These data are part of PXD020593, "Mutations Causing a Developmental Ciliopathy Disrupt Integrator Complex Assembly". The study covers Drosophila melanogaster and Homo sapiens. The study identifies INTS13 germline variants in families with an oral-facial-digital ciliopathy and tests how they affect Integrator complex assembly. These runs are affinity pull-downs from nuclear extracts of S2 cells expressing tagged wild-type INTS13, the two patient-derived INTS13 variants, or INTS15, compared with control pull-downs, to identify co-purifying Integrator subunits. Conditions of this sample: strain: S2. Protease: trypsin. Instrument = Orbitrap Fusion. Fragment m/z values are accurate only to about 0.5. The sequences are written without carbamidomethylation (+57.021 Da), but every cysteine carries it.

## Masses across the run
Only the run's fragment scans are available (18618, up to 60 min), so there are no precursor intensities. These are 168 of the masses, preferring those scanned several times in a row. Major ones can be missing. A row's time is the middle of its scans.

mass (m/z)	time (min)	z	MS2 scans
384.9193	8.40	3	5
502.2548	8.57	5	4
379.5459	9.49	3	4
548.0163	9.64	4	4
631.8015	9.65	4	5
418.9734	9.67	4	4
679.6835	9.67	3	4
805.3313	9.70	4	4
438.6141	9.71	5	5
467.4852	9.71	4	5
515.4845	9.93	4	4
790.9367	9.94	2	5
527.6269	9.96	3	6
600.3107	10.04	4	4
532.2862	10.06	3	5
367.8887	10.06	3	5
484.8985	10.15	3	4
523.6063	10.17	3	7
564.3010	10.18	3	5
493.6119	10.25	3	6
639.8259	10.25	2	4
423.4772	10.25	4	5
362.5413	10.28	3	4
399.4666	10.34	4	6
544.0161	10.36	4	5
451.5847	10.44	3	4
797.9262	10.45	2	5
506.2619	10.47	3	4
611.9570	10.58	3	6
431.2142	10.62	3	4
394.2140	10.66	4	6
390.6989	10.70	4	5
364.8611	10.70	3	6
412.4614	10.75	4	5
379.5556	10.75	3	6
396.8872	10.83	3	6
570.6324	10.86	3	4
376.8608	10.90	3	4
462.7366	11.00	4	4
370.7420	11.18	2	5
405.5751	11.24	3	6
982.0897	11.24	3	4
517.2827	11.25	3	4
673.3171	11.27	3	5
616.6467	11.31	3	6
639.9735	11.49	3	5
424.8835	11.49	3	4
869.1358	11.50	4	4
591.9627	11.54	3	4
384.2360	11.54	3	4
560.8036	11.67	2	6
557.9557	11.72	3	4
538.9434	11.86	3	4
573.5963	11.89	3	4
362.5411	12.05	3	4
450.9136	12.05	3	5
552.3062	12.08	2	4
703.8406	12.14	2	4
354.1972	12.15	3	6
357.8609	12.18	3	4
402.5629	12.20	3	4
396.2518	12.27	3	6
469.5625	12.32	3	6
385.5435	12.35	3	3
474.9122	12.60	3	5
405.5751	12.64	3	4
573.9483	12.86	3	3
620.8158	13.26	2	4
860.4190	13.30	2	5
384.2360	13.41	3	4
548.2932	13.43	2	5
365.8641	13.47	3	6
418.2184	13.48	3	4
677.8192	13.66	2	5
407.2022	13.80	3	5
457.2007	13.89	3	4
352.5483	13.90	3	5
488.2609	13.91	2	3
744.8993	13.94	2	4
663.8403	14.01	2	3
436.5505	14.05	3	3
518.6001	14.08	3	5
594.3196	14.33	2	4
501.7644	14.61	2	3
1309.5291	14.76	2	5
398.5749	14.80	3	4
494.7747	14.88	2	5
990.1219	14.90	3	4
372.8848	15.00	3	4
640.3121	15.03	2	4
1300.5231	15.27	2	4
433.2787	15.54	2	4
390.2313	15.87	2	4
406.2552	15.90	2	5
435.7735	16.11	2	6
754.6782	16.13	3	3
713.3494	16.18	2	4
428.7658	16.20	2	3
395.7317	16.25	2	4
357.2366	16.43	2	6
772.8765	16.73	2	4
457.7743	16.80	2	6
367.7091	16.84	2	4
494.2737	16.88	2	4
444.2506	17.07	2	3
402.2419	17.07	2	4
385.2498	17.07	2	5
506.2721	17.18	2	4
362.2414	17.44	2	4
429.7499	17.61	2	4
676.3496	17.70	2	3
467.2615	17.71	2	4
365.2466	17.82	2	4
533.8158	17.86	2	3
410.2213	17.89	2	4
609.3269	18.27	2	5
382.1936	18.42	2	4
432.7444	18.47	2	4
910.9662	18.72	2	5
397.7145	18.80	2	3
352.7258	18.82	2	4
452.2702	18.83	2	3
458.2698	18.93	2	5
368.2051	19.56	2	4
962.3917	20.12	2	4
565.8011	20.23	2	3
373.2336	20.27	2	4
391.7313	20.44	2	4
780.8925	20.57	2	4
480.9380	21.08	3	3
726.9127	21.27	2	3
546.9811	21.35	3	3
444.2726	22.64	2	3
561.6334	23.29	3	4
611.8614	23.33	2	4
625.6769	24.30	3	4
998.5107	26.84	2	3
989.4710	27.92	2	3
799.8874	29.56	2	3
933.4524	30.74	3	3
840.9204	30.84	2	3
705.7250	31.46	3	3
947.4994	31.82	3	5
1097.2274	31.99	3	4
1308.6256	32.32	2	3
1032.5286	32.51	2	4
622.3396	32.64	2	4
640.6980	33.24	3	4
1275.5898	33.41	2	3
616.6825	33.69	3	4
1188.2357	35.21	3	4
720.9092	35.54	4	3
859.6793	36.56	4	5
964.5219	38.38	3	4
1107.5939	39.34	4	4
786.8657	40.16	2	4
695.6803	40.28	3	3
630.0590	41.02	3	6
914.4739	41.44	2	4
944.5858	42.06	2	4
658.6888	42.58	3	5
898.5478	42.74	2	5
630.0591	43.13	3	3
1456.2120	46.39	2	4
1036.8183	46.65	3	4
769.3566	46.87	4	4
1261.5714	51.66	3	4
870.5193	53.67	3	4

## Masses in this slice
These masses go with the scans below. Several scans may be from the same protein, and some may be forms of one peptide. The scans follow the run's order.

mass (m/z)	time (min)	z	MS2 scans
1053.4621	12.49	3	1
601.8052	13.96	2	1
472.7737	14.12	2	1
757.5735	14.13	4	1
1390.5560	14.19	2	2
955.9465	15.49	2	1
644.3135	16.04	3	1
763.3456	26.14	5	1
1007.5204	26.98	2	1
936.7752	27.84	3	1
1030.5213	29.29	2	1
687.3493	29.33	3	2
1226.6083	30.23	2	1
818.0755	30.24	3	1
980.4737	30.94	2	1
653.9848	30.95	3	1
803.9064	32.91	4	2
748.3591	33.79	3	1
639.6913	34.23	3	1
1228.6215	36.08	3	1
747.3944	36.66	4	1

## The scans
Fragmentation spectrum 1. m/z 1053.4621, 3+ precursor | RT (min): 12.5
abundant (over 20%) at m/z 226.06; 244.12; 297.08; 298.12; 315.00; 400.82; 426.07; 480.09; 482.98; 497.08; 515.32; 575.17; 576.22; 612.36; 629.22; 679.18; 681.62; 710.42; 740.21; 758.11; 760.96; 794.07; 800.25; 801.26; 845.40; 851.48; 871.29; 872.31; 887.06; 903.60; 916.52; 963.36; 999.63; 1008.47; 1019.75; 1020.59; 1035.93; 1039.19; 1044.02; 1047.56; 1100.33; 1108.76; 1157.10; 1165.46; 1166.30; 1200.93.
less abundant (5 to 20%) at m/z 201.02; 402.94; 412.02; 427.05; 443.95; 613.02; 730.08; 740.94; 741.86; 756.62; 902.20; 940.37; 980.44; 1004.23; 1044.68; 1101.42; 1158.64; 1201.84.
Candidate: EANEANEANEANEANETKENDAPQPTTTR
Conf.: secure
From: GH15225p (Ulp1, Q9VWK5)
Interpreted peaks: 201.02 b_2 | 297.08 b_3-H2O | 315.00 b_3 | 400.82 y_7 2+ | 426.07 b_4-H2O | 427.05 b_4-H2O 13C | 443.95 b_4 | 497.08 b_5-H2O | 515.32 b_5 | 575.17 y_5 | 629.22 b_6 | 679.18 y_12 2+ | 730.08 y_13 2+ or a_7 | 740.21 b_7-H2O | 758.11 b_7 | 800.25 y_7 | 801.26 y_7 13C | 851.48 y_15 2+ | 871.29 y_8 | 872.31 y_8 13C | 887.06 y_16 2+ | 1008.47 y_18 2+ | 1044.02 y_19 2+ | 1047.56 p-H2O 3+ | 1100.33 y_10 | 1101.42 y_10 13C | 1108.76 y_20 2+ | 1165.46 y_21 2+ | 1200.93 y_22 2+

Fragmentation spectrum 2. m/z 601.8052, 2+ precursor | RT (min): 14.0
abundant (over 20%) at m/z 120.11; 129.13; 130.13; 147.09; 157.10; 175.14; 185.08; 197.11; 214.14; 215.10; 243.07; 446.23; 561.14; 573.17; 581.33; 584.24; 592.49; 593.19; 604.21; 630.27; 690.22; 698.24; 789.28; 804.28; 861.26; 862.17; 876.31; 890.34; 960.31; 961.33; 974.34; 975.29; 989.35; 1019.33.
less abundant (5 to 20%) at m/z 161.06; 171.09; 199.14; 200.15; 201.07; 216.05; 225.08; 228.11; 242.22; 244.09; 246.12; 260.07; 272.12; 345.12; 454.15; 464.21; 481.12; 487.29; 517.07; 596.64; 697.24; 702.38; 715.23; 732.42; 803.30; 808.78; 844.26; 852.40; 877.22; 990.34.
Candidate: EIVGNEDTVAR
Conf.: secure
From: Replication factor C subunit 2 (RfC4, P53034)
Interpreted peaks: 157.10 y_1-H2O | 175.14 y_1 | 215.10 a_2 | 225.08 b_2-H2O | 228.11 y_2-H2O | 243.07 b_2 | 246.12 y_2 | 345.12 y_3 | 446.23 y_4 | 561.14 y_5 | 690.22 y_6 | 804.28 y_7 | 844.26 y_8-NH3 | 861.26 y_8 | 862.17 y_8 13C | 960.31 y_9 | 961.33 y_9 13C

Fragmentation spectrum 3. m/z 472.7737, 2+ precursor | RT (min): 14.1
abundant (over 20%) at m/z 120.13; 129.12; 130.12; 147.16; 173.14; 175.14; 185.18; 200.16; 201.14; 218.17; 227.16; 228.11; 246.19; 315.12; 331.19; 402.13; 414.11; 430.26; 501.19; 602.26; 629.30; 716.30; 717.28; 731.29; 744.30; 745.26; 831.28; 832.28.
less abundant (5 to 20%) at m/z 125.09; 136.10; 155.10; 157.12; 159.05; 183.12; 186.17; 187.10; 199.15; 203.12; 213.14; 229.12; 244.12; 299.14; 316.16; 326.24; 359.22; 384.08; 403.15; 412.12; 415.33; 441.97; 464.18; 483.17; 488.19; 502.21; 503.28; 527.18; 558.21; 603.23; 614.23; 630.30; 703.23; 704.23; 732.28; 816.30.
Candidate: LSDAQVLAK
Conf.: secure
From: Replication factor C subunit 2 (RfC4, P53034)
Interpreted peaks: 129.12 y_1-H2O | 147.16 y_1 | 173.14 a_2 | 183.12 b_2-H2O | 200.16 y_2-H2O | 201.14 b_2 | 218.17 y_2 | 315.12 y_6 2+ | 331.19 y_3 | 430.26 y_4 | 558.21 y_5 | 614.23 b_6 | 629.30 y_6 | 630.30 y_6 13C | 744.30 y_7 | 745.26 y_7 13C | 831.28 y_8 | 832.28 y_8 13C

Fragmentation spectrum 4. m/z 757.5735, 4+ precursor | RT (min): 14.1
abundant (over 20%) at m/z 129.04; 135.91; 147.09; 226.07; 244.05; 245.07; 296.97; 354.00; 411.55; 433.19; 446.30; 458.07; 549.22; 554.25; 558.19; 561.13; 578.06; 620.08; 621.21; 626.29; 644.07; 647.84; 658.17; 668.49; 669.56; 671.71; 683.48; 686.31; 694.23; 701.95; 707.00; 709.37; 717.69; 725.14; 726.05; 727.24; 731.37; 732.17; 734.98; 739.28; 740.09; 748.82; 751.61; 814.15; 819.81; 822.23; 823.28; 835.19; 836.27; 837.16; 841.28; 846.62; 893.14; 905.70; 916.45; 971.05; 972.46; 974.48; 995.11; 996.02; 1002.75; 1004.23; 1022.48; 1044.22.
Candidate: DRNYASDAQQTTNHMNCNAGGYNAEPK
Conf.: probable
From: Anastral spindle 2, isoform B (ana2, A0A0B4LFU9)
Interpreted peaks: 135.91 imm. Y | 147.09 y_1 | 226.07 y_2-H2O | 244.05 y_2 | 354.00 b_6 2+ | 411.55 b_7 2+ | 549.22 b_4 | 558.19 y_5 | 620.08 b_5 | 647.84 y_12 2+ | 669.56 y_18 3+ | 707.00 b_6 | 822.23 b_7 | 823.28 b_7 13C | 835.19 y_8 | 836.27 y_8 13C | 893.14 b_8 | 1004.23 b_17 2+ or y_18 2+

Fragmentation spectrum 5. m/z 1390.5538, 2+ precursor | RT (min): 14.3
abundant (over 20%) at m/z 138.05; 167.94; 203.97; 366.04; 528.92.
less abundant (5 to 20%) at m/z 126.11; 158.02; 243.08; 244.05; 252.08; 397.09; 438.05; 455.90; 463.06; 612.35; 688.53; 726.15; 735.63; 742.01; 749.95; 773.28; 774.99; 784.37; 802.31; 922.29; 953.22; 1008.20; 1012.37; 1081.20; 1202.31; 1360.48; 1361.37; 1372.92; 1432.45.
Candidate: no confident match

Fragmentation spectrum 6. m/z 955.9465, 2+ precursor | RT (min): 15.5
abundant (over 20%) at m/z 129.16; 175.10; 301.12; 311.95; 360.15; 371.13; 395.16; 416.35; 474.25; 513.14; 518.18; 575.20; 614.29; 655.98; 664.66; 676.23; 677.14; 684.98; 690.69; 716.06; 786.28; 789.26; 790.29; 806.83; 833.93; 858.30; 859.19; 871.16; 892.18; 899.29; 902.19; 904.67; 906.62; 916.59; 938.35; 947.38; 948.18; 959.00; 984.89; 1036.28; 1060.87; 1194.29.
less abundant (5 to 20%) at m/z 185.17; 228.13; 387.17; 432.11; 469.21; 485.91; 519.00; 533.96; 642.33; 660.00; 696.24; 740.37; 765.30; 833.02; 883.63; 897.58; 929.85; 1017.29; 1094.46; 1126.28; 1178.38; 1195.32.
Candidate: ASSTTGTQCDILTTNQGR
Conf.: secure
From: Anastral spindle 2, isoform B (ana2, A0A0B4LFU9)
Interpreted peaks: 175.10 y_1 | 228.13 b_3-H2O | 360.15 y_3 | 474.25 y_4 | 575.20 y_5 | 676.23 y_6 | 677.14 y_6 13C | 789.26 y_7 | 790.29 y_7 13C | 902.19 y_8 | 1017.29 y_9

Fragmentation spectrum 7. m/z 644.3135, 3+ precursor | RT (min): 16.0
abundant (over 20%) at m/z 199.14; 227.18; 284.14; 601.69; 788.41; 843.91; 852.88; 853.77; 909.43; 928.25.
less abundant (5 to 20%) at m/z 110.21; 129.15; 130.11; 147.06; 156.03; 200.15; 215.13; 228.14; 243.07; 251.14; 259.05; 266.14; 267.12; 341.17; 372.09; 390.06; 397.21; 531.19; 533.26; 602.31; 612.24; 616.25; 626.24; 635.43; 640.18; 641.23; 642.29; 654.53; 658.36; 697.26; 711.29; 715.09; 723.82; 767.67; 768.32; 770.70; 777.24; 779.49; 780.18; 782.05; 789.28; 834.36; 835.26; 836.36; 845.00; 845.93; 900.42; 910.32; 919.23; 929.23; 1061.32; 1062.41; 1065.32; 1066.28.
Candidate: LLEEMIHHCAANDIHK
Conf.: secure
From: Replication factor C subunit 2 (RfC4, P53034)
Interpreted peaks: 147.06 y_1 | 199.14 a_2 | 227.18 b_2 | 266.14 y_2-H2O | 284.14 y_2 | 397.21 y_3 | 533.26 y_9 2+ | 601.69 y_10 2+ | 616.25 b_5 | 626.24 y_5 | 658.36 y_11 2+ | 697.26 y_6 | 711.29 b_6-H2O | 723.82 y_12 2+ | 767.67 b_13 2+ | 768.32 y_7 | 779.49 y_13-H2O 2+ | 788.41 y_13 2+ | 843.91 y_14-H2O 2+ | 852.88 y_14 2+ | 900.42 y_15-H2O 2+ | 909.43 y_15 2+ | 928.25 y_8 | 929.23 y_8 13C | 1065.32 y_9 | 1066.28 y_9 13C

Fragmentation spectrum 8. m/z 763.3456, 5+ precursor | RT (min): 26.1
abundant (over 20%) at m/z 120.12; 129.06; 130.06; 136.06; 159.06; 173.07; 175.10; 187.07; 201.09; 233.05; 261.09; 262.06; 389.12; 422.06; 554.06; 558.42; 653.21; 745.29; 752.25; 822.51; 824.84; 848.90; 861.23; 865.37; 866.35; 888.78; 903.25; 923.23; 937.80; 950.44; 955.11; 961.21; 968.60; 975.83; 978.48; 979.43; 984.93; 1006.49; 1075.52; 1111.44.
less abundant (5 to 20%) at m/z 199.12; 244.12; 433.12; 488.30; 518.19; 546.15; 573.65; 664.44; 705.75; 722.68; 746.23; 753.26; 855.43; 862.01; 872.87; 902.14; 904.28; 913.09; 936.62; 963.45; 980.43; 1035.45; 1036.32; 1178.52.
Candidate: FNCPENVANGEDGNESKEEEDWFHLLVVHQNR
Conf.: secure
From: Double-strand break repair protein (mre11, Q9XYZ4)
Interpreted peaks: 120.12 imm. F | 159.06 imm. W | 175.10 y_1 | 422.06 b_3 | 433.12 y_7 2+ | 554.06 y_4 | 558.42 y_9 2+ | 653.21 y_5 | 752.25 y_6 | 861.23 b_7 | 865.37 y_7 | 961.21 y_24 3+ | 975.83 y_15 2+ | 978.48 y_8 | 984.93 y_25 3+

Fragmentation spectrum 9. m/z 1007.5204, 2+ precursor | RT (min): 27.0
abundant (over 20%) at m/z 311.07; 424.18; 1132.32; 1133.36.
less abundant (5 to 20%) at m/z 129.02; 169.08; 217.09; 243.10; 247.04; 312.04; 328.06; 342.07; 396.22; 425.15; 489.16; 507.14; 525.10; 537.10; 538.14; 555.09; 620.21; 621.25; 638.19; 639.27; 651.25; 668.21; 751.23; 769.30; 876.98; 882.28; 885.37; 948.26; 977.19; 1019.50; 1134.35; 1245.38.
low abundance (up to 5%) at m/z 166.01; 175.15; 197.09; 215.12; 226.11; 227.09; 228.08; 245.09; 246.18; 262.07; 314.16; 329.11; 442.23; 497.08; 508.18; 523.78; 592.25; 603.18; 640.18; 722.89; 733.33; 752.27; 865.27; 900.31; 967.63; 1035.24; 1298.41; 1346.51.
Candidate: IMPVNITLPSPAGSASSESR
Conf.: secure
From: Transcription initiation factor IIA subunit 1 (TfIIA-L, P52654)
Interpreted peaks: 217.09 a_2 | 227.09 b_2-H2O | 262.07 y_2 | 314.16 a_3 | 342.07 b_3 | 537.10 b_5-H2O | 538.14 b_5-NH3 | 555.09 b_5 | 651.25 b_6-NH3 | 668.21 b_6 | 751.23 b_7-H2O | 769.30 b_7 | 865.27 b_8-NH3 | 882.28 b_8 | 885.37 y_18 2+ | 948.26 y_10 | 1035.24 y_11 | 1132.32 y_12 | 1133.36 y_12 13C | 1245.38 y_13 | 1346.51 y_14

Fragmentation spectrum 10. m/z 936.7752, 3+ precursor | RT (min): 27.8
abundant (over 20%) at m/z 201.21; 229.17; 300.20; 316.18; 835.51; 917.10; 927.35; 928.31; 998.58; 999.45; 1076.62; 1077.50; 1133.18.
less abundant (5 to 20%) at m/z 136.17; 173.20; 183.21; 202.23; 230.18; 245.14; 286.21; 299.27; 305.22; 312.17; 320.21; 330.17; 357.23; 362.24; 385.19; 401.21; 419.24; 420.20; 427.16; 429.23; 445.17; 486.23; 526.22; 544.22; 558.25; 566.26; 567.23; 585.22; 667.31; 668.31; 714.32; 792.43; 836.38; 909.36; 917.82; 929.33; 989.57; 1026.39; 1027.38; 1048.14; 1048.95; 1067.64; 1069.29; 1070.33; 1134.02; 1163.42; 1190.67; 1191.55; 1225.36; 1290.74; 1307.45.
Candidate: no reliable match

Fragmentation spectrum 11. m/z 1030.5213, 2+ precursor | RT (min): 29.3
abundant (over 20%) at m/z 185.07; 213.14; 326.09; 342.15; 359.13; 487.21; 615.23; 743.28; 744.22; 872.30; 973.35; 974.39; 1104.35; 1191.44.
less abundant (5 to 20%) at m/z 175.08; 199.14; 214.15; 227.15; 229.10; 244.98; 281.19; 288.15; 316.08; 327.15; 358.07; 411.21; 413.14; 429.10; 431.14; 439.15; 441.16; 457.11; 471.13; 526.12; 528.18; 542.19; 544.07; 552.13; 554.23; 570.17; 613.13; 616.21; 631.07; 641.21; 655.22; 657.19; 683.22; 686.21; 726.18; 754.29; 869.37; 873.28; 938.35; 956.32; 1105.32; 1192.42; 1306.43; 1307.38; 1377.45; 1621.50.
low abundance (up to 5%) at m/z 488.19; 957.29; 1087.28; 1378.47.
Candidate: IVILDEADSMTEGAQQALR
Conf.: secure
From: Replication factor C subunit 2 (RfC4, P53034)
Interpreted peaks: 175.08 y_1 | 185.07 a_2 | 213.14 b_2 | 288.15 y_2 | 326.09 b_3 | 342.15 y_3-NH3 | 359.13 y_3 | 411.21 a_4 | 439.15 b_4 | 487.21 y_4 | 488.19 y_4 13C | 526.12 a_5 | 554.23 b_5 | 615.23 y_5 | 616.21 y_5 13C | 655.22 a_6 | 683.22 b_6 | 686.21 y_6 | 726.18 y_7-NH3 or a_7 | 743.28 y_7 | 744.22 y_7 13C | 754.29 b_7 | 869.37 b_8 | 872.30 y_8 | 873.28 y_8 13C | 938.35 b_9-H2O | 956.32 b_9 | 957.29 b_9 13C | 973.35 y_9 | 974.39 y_9 13C | 1104.35 y_10 | 1105.32 y_10 13C | 1191.44 y_11 | 1192.42 y_11 13C | 1306.43 y_12 | 1307.38 y_12 13C | 1377.45 y_13 | 1378.47 y_13 13C | 1621.50 y_15

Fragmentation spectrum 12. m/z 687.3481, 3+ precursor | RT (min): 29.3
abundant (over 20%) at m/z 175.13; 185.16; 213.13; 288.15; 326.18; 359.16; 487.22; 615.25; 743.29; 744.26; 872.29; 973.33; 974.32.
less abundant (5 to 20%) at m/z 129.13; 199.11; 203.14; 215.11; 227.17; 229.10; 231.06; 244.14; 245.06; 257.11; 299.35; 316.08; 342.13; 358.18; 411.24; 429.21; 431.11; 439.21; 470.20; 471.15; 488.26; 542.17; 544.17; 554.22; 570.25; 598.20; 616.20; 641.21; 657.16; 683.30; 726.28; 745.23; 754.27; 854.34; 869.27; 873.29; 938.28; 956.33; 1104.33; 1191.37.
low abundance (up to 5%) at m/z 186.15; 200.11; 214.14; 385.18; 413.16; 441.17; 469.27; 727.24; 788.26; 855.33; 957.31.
Same neutral mass as scan 11, in a different charge state and at about the same time. Shared peaks include that scan's y_3, y_4, y_5, y_7, y_8, y_9, y_10 and y_11.
Candidate: IVILDEADSMTEGAQQALR
Conf.: secure
From: Replication factor C subunit 2 (RfC4, P53034)
Interpreted peaks: 175.13 y_1 | 185.16 a_2 | 213.13 b_2 | 244.14 y_4 2+ | 288.15 y_2 | 326.18 b_3 | 342.13 y_3-NH3 or b_6 2+ | 359.16 y_3 | 411.24 a_4 | 439.21 b_4 | 469.27 y_4-H2O | 487.22 y_4 | 488.26 y_4 13C | 554.22 b_5 | 598.20 y_5-NH3 | 615.25 y_5 | 616.20 y_5 13C | 683.30 b_6 | 726.28 y_7-NH3 | 727.24 y_7-NH3 13C | 743.29 y_7 | 744.26 y_7 13C | 854.34 y_8-H2O | 869.27 b_8 | 872.29 y_8 | 873.29 y_8 13C | 956.33 b_9 | 957.31 b_9 13C | 973.33 y_9 | 974.32 y_9 13C | 1104.33 y_10 | 1191.37 y_11

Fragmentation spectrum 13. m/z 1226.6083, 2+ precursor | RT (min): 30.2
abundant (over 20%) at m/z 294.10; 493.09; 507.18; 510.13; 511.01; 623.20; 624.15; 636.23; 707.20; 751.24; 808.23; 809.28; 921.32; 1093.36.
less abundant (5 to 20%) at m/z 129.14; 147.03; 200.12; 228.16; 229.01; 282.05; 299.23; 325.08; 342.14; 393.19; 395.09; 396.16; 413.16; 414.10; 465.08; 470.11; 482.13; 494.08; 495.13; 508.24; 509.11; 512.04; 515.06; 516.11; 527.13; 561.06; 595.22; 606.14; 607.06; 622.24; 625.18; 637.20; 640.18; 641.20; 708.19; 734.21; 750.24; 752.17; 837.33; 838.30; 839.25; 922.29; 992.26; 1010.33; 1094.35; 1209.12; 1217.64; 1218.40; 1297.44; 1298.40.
Candidate: QGLNNLQSTAQGFGDITAENVFK
Conf.: secure
From: Replication factor C subunit 2 (RfC4, P53034)
Interpreted peaks: 147.03 y_1 | 282.05 b_3-NH3 | 294.10 y_2 | 393.19 y_3 | 395.09 b_4-H2O | 413.16 b_4 | 507.18 y_4 | 508.24 y_4 13C | 509.11 b_5-H2O | 510.13 b_5-NH3 | 511.01 b_5-NH3 13C | 527.13 b_5 | 622.24 b_6-H2O | 623.20 b_6-NH3 | 624.15 b_6-NH3 13C | 636.23 y_5 | 637.20 y_5 13C | 640.18 b_6 | 641.20 b_6 13C | 707.20 y_6 | 708.19 y_6 13C | 750.24 b_7-H2O | 751.24 b_7-NH3 | 752.17 b_7-NH3 13C | 808.23 y_7 | 837.33 b_8-H2O | 838.30 b_8-NH3 | 839.25 b_8-NH3 13C | 921.32 y_8 | 922.29 y_8 13C | 1010.33 b_10-NH3 | 1093.36 y_10 | 1094.35 y_10 13C | 1217.64 p-H2O 2+ | 1297.44 y_12 | 1298.40 y_12 13C

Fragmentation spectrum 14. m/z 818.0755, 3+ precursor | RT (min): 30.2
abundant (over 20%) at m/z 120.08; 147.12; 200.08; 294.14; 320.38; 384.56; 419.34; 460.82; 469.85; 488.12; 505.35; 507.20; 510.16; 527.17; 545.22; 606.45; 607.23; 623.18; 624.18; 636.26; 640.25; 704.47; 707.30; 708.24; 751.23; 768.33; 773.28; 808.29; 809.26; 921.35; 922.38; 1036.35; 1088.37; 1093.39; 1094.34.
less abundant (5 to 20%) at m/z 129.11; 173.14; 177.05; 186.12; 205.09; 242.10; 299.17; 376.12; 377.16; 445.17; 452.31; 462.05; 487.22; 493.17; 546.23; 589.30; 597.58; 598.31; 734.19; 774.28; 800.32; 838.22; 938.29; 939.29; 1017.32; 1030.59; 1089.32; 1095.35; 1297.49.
The same neutral mass as scan 13, at another charge and at about the same time. The peaks in common include scan 13's y_2, y_4, y_5, y_6, y_7, y_8, y_10 and y_12.
Candidate: QGLNNLQSTAQGFGDITAENVFK
Conf.: secure
From: Replication factor C subunit 2 (RfC4, P53034)
Interpreted peaks: 120.08 imm. F | 129.11 y_1-H2O | 147.12 y_1 | 186.12 b_2 | 294.14 y_2 | 299.17 b_3 | 376.12 y_3-NH3 | 507.20 y_4 | 510.16 b_5-NH3 | 527.17 b_5 | 636.26 y_5 | 640.25 b_6 | 704.47 y_13-H2O 2+ | 707.30 y_6 | 708.24 y_6 13C | 768.33 b_7 | 808.29 y_7 | 809.26 y_7 13C | 921.35 y_8 | 922.38 y_8 13C | 938.29 b_9-H2O | 1030.59 b_20 2+ | 1036.35 y_9 | 1093.39 y_10 | 1094.34 y_10 13C | 1297.49 y_12

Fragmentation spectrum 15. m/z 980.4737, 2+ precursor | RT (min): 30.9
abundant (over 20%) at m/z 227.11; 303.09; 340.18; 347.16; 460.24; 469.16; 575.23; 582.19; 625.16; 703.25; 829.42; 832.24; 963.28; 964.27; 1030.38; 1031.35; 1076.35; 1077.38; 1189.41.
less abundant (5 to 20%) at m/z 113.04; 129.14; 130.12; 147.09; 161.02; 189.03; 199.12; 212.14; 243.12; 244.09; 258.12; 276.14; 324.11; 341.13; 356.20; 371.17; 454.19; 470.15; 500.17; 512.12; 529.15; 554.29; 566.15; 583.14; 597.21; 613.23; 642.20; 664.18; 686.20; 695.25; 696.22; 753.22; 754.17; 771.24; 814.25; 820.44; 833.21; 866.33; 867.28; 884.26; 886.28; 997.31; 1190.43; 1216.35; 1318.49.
Candidate: GMNPELELLMEQDLAEK
Conf.: secure
From: GEO07784p1 (Mpp6, Q95PE4)
Interpreted peaks: 129.14 y_1-H2O | 147.09 y_1 | 161.02 a_2 | 189.03 b_2 | 258.12 y_2-H2O | 276.14 y_2 | 303.09 b_3 | 347.16 y_3 | 460.24 y_4 | 512.12 b_5-NH3 | 529.15 b_5 | 575.23 y_5 | 625.16 b_6-NH3 | 642.20 b_6 | 686.20 y_6-NH3 | 703.25 y_6 | 753.22 b_7-H2O | 754.17 b_7-NH3 | 771.24 b_7 | 814.25 y_7-H2O | 829.42 y_14 2+ | 832.24 y_7 | 833.21 y_7 13C | 866.33 b_8-H2O | 867.28 b_8-NH3 | 884.26 b_8 | 886.28 y_15 2+ | 963.28 y_8 | 964.27 y_8 13C | 997.31 b_9 | 1076.35 y_9 | 1077.38 y_9 13C | 1189.41 y_10 | 1190.43 y_10 13C | 1318.49 y_11

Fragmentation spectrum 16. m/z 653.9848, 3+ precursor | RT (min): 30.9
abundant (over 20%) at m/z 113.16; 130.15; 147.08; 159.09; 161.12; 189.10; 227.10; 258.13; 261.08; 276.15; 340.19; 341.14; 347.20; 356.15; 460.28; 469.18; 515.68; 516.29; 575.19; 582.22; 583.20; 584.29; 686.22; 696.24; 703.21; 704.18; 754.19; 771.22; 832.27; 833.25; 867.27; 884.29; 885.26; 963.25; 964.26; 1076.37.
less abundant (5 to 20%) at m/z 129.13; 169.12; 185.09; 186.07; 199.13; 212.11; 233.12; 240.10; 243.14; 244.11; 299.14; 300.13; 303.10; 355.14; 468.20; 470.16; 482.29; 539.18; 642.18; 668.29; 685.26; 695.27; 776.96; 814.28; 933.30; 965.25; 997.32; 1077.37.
Same neutral mass as scan 15, in a different charge state and at about the same time. Recurring here: scan 15's y_2, y_3, y_4, y_5, y_6, y_7, y_8 and y_9.
Candidate: GMNPELELLMEQDLAEK
Conf.: secure
From: GEO07784p1 (Mpp6, Q95PE4)
Interpreted peaks: 147.08 y_1 | 161.12 a_2 | 189.10 b_2 | 258.13 y_2-H2O | 276.15 y_2 | 303.10 b_3 | 347.20 y_3 | 460.28 y_4 | 482.29 y_8 2+ | 539.18 y_9 2+ | 575.19 y_5 | 642.18 b_6 | 685.26 y_6-H2O | 686.22 y_6-NH3 | 703.21 y_6 | 704.18 y_6 13C | 754.19 b_7-NH3 | 771.22 b_7 | 814.28 y_7-H2O | 832.27 y_7 | 833.25 y_7 13C | 884.29 b_8 | 885.26 b_8 13C | 963.25 y_8 | 964.26 y_8 13C | 997.32 b_9 | 1076.37 y_9 | 1077.37 y_9 13C

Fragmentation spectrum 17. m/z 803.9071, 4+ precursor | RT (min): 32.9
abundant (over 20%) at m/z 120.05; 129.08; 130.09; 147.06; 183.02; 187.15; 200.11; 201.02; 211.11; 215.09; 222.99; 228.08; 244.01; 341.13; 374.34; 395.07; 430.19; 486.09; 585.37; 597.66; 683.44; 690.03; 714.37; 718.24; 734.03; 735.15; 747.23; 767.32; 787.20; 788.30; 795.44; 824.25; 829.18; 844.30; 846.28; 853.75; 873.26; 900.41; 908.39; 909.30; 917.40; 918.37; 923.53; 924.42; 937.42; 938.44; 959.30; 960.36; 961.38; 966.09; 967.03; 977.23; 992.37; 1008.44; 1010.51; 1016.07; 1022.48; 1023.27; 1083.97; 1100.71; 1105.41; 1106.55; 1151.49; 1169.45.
Candidate: NLLTFECHFDRGDIDPLPIIQQVEAGSK
Conf.: probable
From: Trithorax group protein osa (osa, Q8IN94)
Interpreted peaks: 120.05 imm. F | 129.08 y_1-H2O | 147.06 y_1 | 200.11 a_2 | 228.08 b_2 | 341.13 b_3 | 585.37 y_11 2+ | 714.37 b_18 3+ | 718.24 y_7 or b_6 | 795.44 y_15-H2O 2+ | 846.28 y_8 | 908.39 b_15-H2O 2+ or b_23 3+ | 917.40 b_15 2+ | 959.30 y_9 | 960.36 y_9 13C | 966.09 b_16 2+ | 1022.48 b_17 2+ | 1151.49 y_11-H2O | 1169.45 y_11

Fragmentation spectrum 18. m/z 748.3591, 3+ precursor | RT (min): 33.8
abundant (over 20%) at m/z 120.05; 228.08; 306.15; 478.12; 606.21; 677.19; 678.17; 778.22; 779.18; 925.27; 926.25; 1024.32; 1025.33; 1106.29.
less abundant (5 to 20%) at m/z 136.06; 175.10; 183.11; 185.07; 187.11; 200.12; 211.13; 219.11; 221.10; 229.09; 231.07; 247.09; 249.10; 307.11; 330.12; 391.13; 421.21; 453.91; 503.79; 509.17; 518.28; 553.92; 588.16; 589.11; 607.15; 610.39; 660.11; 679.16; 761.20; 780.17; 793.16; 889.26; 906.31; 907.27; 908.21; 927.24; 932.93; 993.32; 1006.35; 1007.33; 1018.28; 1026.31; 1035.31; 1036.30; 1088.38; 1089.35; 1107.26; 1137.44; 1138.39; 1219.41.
Candidate: LNYTEDGLEAIVFTAQGDMR
Conf.: secure
From: Replication factor C subunit 2 (RfC4, P53034)
Interpreted peaks: 120.05 imm. F | 136.06 imm. Y | 175.10 y_1 | 200.12 a_2 | 228.08 b_2 | 306.15 y_2 | 391.13 b_3 | 421.21 y_3 | 478.12 y_4 | 518.28 b_9 2+ | 553.92 b_10 2+ | 588.16 y_5-H2O | 589.11 y_5-NH3 | 606.21 y_5 | 607.15 y_5 13C | 610.39 b_11 2+ | 677.19 y_6 | 678.17 y_6 13C | 761.20 y_7-NH3 | 778.22 y_7 | 779.18 y_7 13C | 793.16 b_7 | 889.26 b_8-NH3 | 906.31 b_8 | 907.27 y_8-H2O | 908.21 y_8-H2O 13C | 925.27 y_8 | 926.25 y_8 13C | 1006.35 y_9-H2O | 1007.33 y_9-NH3 or a_9 | 1018.28 b_9-NH3 | 1024.32 y_9 | 1025.33 y_9 13C | 1035.31 b_9 | 1036.30 b_9 13C | 1088.38 b_10-H2O | 1089.35 b_10-NH3 | 1106.29 b_10 | 1107.26 b_10 13C | 1137.44 y_10 | 1138.39 y_10 13C | 1219.41 b_11

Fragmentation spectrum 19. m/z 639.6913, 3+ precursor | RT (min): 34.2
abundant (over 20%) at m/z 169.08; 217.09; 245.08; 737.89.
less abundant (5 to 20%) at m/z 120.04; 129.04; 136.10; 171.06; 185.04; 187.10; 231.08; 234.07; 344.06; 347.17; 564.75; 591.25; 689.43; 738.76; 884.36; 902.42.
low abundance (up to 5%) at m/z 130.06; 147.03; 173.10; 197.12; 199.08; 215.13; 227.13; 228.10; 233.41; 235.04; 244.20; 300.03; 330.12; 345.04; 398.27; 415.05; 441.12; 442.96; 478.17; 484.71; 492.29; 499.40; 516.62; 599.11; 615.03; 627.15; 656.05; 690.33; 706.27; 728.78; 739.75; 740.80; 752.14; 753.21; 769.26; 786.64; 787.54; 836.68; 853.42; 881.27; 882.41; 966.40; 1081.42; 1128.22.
Candidate: IMVVPPAKDFIDIMLSK
Conf.: secure
From: Nucleolar GTP-binding protein 1 (Non1, Q9V411)
Interpreted peaks: 120.04 imm. F | 129.04 y_1-H2O | 147.03 y_1 | 217.09 a_2 | 227.13 b_2-H2O | 234.07 y_2 | 245.08 b_2 | 330.12 y_3-NH3 | 344.06 b_3 | 347.17 y_3 | 478.17 y_4 | 591.25 y_5 | 689.43 y_12 2+ | 706.27 y_6 | 737.89 y_13 2+ | 787.54 y_14 2+ | 902.42 y_16 2+ | 966.40 y_8

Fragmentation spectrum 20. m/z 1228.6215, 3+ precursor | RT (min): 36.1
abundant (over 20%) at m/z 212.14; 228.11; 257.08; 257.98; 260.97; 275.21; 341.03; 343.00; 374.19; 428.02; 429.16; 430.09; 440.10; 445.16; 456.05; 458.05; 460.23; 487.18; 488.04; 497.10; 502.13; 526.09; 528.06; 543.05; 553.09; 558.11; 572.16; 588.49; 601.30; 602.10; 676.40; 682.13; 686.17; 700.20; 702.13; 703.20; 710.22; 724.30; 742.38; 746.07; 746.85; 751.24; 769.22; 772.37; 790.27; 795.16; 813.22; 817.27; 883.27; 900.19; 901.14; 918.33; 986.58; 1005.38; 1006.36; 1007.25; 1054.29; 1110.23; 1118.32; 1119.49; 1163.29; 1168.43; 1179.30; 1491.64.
Candidate: AAESVLEISPNINYTVSGESMPYLLSTDGSLAVQK
Conf.: probable
From: Combgap, isoform L (cg, A8DYD1)
Interpreted peaks: 257.08 y_2-H2O | 275.21 y_2 | 341.03 b_4-H2O | 374.19 y_3 | 428.02 y_4-NH3 | 440.10 b_5-H2O | 445.16 y_4 | 458.05 b_5 | 558.11 y_5 | 700.20 b_7 | 702.13 y_7 | 703.20 y_7 13C | 813.22 b_8 | 817.27 y_8 | 900.19 b_9 | 901.14 b_9 13C | 918.33 y_9 | 1005.38 y_10 | 1006.36 y_10 13C | 1118.32 y_11 | 1119.49 y_11 13C | 1491.64 y_14

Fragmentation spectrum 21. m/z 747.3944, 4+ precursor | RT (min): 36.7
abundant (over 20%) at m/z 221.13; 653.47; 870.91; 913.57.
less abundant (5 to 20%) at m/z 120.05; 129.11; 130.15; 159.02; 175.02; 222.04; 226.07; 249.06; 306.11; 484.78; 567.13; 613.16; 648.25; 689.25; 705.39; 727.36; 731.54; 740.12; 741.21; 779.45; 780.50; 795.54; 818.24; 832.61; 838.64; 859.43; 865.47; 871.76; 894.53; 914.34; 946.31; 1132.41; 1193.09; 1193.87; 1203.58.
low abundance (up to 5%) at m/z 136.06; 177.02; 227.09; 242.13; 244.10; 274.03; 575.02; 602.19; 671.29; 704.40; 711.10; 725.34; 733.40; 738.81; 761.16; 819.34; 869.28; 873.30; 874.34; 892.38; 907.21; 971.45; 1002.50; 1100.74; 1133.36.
Candidate: TFGAPQWEQLRDLLQAWKENLSTVR
Conf.: secure
From: Eukaryotic translation initiation factor 3 subunit M (eIF3m, Q7JVI3)
Interpreted peaks: 120.05 imm. F | 159.02 imm. W | 175.02 y_1 | 221.13 a_2 | 249.06 b_2 | 274.03 y_2 | 306.11 b_3 | 602.19 b_6 | 671.29 y_6-H2O | 689.25 y_6 | 779.45 y_13 2+ | 818.24 y_7 | 838.64 y_20 3+ | 870.91 y_21 3+ | 892.38 b_15 2+ | 913.57 y_23 3+ | 971.45 y_16 2+ | 1193.09 y_19 2+ | 1203.58 y_10

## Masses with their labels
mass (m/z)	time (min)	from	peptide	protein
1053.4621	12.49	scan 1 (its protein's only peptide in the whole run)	EANEANEANEANEANETKENDAPQPTTTR	Ulp1 (rests on one peptide)
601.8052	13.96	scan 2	EIVGNEDTVAR	RfC4
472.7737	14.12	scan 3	LSDAQVLAK	RfC4
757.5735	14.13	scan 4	DRNYASDAQQTTNHMNCNAGGYNAEPK	ana2
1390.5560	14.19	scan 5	unknown	-
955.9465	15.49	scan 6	ASSTTGTQCDILTTNQGR	ana2
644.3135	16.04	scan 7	LLEEMIHHCAANDIHK	RfC4
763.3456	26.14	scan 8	FNCPENVANGEDGNESKEEEDWFHLLVVHQNR	mre11
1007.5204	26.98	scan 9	IMPVNITLPSPAGSASSESR	TfIIA-L
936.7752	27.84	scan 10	unknown	-
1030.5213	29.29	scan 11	IVILDEADSMTEGAQQALR	RfC4
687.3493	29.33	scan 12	IVILDEADSMTEGAQQALR	RfC4
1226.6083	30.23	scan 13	QGLNNLQSTAQGFGDITAENVFK	RfC4
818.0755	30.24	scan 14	QGLNNLQSTAQGFGDITAENVFK	RfC4
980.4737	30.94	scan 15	GMNPELELLMEQDLAEK	Mpp6
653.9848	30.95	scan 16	GMNPELELLMEQDLAEK	Mpp6
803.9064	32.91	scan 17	NLLTFECHFDRGDIDPLPIIQQVEAGSK	osa
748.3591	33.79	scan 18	LNYTEDGLEAIVFTAQGDMR	RfC4
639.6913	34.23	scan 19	IMVVPPAKDFIDIMLSK	Non1
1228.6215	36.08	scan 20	AAESVLEISPNINYTVSGESMPYLLSTDGSLAVQK	Combgap, isoform L (A8DYD1)
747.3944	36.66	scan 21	TFGAPQWEQLRDLLQAWKENLSTVR	eIF3m

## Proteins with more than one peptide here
- Scans 2, 3, 7, 11, 12, 13, 14 and 18: 6 peptides of Replication factor C subunit 2 (RfC4, P53034). These scans cover residues 29-39, 117-135, 173-181, 191-233 and 242-257 of its 331 residues.
- Scans 4 and 6: 2 peptides of Anastral spindle 2, isoform B (ana2, A0A0B4LFU9). These scans cover residues 114-140 and 236-253 of its 419 residues.